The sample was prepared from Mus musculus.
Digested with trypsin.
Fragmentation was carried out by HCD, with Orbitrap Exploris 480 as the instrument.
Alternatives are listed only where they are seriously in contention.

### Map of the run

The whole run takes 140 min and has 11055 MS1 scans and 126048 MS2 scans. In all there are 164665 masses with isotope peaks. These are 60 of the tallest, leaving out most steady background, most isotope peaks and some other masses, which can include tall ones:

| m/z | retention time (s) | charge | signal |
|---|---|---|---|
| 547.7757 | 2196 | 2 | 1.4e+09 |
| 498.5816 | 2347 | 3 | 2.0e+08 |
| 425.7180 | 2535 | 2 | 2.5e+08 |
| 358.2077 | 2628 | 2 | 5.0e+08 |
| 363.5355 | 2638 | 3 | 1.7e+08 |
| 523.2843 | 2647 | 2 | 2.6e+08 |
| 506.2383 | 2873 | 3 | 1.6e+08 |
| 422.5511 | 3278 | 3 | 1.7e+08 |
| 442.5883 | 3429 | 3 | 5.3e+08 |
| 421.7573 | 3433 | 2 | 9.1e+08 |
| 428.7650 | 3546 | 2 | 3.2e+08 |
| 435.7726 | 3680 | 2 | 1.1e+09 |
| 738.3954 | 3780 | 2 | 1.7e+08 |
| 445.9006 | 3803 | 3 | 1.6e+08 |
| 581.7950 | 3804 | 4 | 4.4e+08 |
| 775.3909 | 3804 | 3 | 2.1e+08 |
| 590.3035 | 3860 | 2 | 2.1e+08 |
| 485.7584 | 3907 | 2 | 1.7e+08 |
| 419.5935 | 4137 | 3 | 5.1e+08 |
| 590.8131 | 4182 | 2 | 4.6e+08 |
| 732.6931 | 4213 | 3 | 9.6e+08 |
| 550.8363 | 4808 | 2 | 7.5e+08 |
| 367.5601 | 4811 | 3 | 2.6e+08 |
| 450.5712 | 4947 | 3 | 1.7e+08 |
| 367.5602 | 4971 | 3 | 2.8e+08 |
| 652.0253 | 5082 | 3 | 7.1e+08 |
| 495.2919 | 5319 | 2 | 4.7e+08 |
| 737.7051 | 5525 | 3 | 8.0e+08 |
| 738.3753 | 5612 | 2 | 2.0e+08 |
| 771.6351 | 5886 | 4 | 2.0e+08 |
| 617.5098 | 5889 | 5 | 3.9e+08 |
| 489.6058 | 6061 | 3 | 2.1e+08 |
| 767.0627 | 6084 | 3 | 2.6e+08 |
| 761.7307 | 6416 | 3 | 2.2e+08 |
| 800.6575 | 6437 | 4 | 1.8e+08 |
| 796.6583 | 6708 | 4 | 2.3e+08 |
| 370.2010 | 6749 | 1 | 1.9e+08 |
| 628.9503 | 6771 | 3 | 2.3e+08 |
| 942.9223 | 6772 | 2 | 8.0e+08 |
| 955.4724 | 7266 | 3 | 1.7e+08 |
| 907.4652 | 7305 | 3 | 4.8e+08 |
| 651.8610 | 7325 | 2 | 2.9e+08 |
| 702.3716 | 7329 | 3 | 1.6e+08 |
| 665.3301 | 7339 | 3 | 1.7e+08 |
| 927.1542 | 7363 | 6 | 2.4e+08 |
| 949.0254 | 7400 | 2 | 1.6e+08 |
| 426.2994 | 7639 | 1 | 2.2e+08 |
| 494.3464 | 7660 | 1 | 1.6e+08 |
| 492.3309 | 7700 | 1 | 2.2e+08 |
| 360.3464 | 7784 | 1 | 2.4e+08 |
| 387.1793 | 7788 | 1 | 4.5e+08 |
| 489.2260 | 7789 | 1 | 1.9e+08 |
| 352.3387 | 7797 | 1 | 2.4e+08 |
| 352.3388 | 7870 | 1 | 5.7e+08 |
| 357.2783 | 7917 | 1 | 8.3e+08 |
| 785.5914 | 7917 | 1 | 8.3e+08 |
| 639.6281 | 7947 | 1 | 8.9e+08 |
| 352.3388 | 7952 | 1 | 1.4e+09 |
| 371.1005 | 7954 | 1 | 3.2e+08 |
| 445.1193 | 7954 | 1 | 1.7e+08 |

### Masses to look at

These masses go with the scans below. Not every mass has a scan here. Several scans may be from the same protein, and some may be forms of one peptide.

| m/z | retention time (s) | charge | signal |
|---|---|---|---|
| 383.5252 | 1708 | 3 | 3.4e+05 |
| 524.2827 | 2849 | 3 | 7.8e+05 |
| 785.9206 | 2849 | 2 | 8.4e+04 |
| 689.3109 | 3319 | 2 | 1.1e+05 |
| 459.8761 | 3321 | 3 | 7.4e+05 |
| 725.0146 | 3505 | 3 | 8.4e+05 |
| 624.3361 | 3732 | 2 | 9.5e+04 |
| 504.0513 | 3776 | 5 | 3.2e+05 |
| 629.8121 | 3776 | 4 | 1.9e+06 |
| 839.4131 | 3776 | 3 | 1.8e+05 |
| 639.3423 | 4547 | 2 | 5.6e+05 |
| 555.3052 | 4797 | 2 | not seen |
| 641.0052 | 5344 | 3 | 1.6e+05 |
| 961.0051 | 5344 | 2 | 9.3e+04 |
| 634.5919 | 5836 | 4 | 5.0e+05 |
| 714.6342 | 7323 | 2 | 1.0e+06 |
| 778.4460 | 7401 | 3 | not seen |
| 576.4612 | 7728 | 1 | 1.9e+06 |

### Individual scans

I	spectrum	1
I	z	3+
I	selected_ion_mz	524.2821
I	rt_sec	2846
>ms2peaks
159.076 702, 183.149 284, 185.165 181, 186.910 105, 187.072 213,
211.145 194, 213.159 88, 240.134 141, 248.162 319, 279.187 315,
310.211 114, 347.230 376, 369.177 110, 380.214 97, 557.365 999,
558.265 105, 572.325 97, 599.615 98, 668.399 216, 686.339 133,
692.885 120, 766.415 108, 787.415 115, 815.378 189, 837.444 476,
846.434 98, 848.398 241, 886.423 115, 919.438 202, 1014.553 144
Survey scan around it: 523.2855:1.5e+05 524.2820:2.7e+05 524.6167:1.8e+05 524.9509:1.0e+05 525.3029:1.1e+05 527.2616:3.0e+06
Identified fragments:
248.162  y2 +TK
347.230  y3 +V
557.365  y5 +PI
279.187  y5(2+)
1014.553  y9
692.885  y12(2+) +LEK
187.072  b2 +GE
686.339  b6
815.378  b7 +E
886.423  b8 +A
668.399  y6-17
159.076  a2
183.149  int. PI-28
185.165  int. IV-28
211.145  int. PI
213.159  int. IV
Hits:
1. GELEKEEAQPIVTK	very strong, 99%
Source protein: Heterogeneous nuclear ribonucleoprotein U-like protein 2 (Hnrnpul2, Q00PI9)

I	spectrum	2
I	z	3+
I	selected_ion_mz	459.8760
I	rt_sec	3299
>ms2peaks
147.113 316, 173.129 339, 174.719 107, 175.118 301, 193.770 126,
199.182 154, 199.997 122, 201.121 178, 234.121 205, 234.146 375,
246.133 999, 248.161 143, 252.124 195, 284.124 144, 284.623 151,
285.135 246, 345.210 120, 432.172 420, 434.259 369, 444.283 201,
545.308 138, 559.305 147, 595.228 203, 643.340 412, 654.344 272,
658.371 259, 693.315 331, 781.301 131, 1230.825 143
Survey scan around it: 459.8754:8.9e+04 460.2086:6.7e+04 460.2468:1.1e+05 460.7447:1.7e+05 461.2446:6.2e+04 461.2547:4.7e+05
Identified fragments:
147.113  y1 +K
234.146  y2 +S
434.259  y4 +SL
654.344  y6 +GY
285.135  b2 +FH
432.172  b3 +M[+15.9949]
595.228  b4 +Y
781.301  b6 +EG
Hits:
1. FHM[+15.9949]YEGYSLSK	very strong, 99%
Source protein: Purine nucleoside phosphorylase (Pnp, P23492)

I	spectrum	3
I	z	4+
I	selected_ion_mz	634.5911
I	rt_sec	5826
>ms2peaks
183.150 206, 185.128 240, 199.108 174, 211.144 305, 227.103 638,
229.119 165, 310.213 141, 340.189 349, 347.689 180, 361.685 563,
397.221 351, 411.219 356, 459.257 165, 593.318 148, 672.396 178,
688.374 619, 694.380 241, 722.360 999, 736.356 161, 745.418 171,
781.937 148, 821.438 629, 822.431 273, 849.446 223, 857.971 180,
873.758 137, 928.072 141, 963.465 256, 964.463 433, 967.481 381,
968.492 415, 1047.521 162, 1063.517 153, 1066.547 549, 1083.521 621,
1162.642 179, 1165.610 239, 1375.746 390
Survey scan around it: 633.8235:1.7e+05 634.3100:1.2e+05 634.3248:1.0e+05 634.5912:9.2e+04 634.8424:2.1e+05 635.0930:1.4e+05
Identified fragments:
967.481  y8
1066.547  y9 +V
1165.610  y10 +V
1375.746  y12 +PL
688.374  y12(2+)
459.257  y12(3+)
857.971  y15(2+) +PEL
593.318  b5
722.360  b6 +E
361.685  b6(2+)
821.438  b7 +V
411.219  b7(2+)
1047.521  b9 +PE
183.150  int. LP-28
199.108  int. PE-28
211.144  int. LP
227.103  int. PE
229.119  int. EV
310.213  int. PLV
340.189  int. PEL
968.492  y8 iso1
Hits:
1. GHRIEEVPELPLVVEDKVEGYK	strong, 90%
Source protein: Large ribosomal subunit protein uL4 (Rpl4, Q9D8E6)

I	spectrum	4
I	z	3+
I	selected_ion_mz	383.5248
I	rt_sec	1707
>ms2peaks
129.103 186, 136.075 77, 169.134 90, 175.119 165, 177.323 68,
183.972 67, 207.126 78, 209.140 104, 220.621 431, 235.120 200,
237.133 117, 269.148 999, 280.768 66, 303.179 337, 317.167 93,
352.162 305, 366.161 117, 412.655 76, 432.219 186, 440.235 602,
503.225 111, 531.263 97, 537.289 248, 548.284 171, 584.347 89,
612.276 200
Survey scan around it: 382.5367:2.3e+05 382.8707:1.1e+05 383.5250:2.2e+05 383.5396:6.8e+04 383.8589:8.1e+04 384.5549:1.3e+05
Identified fragments:
175.119  y1 +R
303.179  y2 +Q
440.235  y3 +H
220.621  y3(2+)
537.289  y4 +P
269.148  y4(2+)
612.276  b5
548.284  b5-64
207.126  int. PH-28
209.140  int. HV-28
235.120  int. PH
237.133  int. HV
352.162  int. HVD
Hits:
1. M[+15.9949]LHVDPHQR	strong, 90%
Source protein: Ribosomal protein S6 kinase alpha-1 (Rps6ka1, P18653) (or a close relative)

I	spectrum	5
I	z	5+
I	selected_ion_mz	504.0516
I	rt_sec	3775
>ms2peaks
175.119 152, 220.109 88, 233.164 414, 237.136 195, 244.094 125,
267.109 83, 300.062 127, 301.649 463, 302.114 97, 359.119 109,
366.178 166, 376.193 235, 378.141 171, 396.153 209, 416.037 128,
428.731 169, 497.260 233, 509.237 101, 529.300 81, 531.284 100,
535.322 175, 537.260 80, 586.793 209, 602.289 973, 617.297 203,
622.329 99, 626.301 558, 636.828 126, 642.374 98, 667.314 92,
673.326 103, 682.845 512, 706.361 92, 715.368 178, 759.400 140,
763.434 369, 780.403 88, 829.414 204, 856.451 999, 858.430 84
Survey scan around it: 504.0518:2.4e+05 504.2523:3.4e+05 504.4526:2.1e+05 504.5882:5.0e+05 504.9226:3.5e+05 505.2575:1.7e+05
Identified fragments:
175.119  y1 +R
376.193  y3 +SN
602.289  y5 +PE
301.649  y5(2+)
673.326  y6 +A
237.136  b2 +VH
366.178  b3 +E
586.793  b10(2+)
715.368  b13(2+) +VTG
829.414  b15(2+) +ID
706.361  b13-18(2+)
Hits:
1. VHELKEHNGQVTGIDWAPESNR	strong, 90%
Source protein: Actin-related protein 2/3 complex subunit 1B (Arpc1b, Q9WV32)

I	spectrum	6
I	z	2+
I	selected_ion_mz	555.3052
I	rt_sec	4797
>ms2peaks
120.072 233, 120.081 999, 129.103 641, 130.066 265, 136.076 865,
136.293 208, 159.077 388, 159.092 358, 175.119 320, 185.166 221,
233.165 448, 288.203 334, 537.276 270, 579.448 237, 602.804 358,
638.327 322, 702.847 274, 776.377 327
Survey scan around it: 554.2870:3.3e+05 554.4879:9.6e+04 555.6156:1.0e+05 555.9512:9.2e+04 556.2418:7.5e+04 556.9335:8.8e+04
Identified fragments: none made
Hits: unknown

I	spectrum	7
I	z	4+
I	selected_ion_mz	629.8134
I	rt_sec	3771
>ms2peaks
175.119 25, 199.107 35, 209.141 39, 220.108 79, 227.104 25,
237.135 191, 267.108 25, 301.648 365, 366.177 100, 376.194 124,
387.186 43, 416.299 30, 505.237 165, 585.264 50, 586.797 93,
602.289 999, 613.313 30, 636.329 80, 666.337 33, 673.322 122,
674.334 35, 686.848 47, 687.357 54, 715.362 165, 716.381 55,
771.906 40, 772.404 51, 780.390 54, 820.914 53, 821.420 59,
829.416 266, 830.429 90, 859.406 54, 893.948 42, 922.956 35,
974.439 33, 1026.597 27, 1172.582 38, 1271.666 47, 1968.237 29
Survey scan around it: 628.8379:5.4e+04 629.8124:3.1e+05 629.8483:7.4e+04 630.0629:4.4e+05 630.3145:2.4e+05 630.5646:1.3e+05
Same neutral mass as scan 5, in a different charge state and at about the same time. Shared peaks include scan 5's b10(2+), b13(2+), b15(2+), y1, y3, y5, y5(2+) and y6.
Identified fragments:
175.119  y1 +R
376.194  y3 +SN
505.237  y4 +E
602.289  y5 +P
301.648  y5(2+)
673.322  y6 +A
859.406  y7 +W
974.439  y8 +D
237.135  b2 +VH
366.177  b3 +E
1172.582  b10
586.797  b10(2+)
636.329  b11(2+) +V
686.848  b12(2+) +T
715.362  b13(2+) +G
771.906  b14(2+) +I
829.416  b15(2+) +D
585.264  y5-17
209.141  a2
199.107  int. PE-28
227.104  int. PE
267.108  int. HE
387.186  int. TGID
772.404  b14(2+) iso1
Hits:
1. VHELKEHNGQVTGIDWAPESNR	very strong, 99%
Source protein: Actin-related protein 2/3 complex subunit 1B (Arpc1b, Q9WV32)

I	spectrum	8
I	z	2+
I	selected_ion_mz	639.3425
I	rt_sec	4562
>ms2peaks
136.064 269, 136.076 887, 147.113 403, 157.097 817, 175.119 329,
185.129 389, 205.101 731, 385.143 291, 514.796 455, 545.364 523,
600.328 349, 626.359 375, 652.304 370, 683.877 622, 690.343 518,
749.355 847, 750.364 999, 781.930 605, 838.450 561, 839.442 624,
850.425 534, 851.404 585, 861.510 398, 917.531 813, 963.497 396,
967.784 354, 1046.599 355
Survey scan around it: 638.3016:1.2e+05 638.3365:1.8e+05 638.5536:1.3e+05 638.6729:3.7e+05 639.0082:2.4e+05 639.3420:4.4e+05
Identified fragments: none made
Hits: unassigned

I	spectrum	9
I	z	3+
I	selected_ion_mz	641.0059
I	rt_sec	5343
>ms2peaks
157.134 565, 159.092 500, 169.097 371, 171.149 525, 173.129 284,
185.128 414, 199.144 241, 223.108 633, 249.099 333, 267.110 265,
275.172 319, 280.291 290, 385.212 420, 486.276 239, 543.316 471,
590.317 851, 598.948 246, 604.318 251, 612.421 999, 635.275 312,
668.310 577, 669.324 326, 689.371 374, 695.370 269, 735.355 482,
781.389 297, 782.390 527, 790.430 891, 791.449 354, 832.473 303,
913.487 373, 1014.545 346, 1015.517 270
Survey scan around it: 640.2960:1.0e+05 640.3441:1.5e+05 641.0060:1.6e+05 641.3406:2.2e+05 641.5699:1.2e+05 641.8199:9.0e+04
Identified fragments:
275.172  y2 +QK
590.317  y5 +SLD
790.430  y7 +TV
199.144  b2 +VV
689.371  b7
171.149  a2
Hits:
1. VVAQGFSSANGITVSLDQK	strong, 90%
Source protein: Serum paraoxonase/lactonase 3 (Pon3, Q62087)

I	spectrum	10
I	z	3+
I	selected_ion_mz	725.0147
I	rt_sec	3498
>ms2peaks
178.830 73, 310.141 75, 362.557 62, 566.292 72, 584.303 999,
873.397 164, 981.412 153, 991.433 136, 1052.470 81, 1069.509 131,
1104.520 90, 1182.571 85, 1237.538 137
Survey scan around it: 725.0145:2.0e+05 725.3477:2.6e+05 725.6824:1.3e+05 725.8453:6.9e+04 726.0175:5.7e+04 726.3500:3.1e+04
Identified fragments:
584.303  y5
991.433  y8 +YED
1104.520  y9 +L
873.397  b9
1069.509  b11 +PV
566.292  y5-18
1052.470  b11-17
310.141  int. DPP
Hits:
1. TEKEAAGEGPVLYEDPPDQK	weak, 60%
Source protein: DNA repair nuclease/redox regulator APEX1 (Apex1, P28352), if the peptide is right

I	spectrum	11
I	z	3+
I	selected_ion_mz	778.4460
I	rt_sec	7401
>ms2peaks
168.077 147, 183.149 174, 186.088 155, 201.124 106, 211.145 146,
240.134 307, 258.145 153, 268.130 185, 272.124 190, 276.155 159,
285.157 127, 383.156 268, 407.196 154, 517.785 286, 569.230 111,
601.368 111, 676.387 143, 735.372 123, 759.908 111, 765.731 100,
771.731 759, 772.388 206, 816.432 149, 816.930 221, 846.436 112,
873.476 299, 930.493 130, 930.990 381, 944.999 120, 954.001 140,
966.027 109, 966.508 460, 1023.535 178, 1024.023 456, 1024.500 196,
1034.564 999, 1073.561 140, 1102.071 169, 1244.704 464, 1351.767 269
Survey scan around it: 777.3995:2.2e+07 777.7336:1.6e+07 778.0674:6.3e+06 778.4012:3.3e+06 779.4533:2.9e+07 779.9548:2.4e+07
Identified fragments:
601.368  y6
1351.767  y13
676.387  y13(2+)
272.124  b3 +GDV
Hits:
1. GDVIQIVEKPPVGTWLGLLNGK	weak, 60%
Source protein: SAM and SH3 domain-containing protein 3 (Sash3, Q8K352), if the peptide is right

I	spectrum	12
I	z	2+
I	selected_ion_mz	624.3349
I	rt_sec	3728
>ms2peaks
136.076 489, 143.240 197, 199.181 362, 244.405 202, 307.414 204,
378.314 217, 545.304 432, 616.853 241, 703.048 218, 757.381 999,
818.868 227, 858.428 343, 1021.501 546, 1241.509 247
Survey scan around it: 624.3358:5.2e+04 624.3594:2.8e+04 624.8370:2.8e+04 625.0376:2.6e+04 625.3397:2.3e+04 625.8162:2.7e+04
Identified fragments:
545.304  y5
757.381  y7 +PD
858.428  y8 +T
1021.501  y9 +Y
199.181  a2
136.076  immonium Y
Hits:
1. ILYTPDTPATR	strong, 90%
Source protein: Phospholipid-transporting ATPase ABCA1 (Abca1, P41233)

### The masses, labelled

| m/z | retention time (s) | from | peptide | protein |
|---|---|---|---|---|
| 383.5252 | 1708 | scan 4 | M[+15.9949]LHVDPHQR | Rps6ka1 (or a close relative) |
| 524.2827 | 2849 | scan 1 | GELEKEEAQPIVTK | Hnrnpul2 |
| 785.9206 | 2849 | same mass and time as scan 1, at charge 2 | GELEKEEAQPIVTK | Hnrnpul2 |
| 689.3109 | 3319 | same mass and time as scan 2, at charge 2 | FHM[+15.9949]YEGYSLSK | Pnp |
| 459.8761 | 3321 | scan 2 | FHM[+15.9949]YEGYSLSK | Pnp |
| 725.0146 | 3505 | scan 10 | TEKEAAGEGPVLYEDPPDQK (uncertain) | Apex1, if the peptide is right |
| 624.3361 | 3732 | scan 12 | ILYTPDTPATR | Abca1 |
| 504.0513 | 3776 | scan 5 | VHELKEHNGQVTGIDWAPESNR | Arpc1b |
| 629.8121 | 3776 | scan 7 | VHELKEHNGQVTGIDWAPESNR | Arpc1b |
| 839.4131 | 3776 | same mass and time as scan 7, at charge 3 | VHELKEHNGQVTGIDWAPESNR | Arpc1b |
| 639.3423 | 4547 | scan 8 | unlabelled | - |
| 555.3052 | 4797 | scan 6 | unlabelled | - |
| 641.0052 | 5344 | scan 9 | VVAQGFSSANGITVSLDQK | Pon3 |
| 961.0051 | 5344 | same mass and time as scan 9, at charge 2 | VVAQGFSSANGITVSLDQK | Pon3 |
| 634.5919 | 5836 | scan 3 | GHRIEEVPELPLVVEDKVEGYK | Rpl4 |
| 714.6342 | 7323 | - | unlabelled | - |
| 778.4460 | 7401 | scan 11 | GDVIQIVEKPPVGTWLGLLNGK (uncertain) | Sash3, if the peptide is right |
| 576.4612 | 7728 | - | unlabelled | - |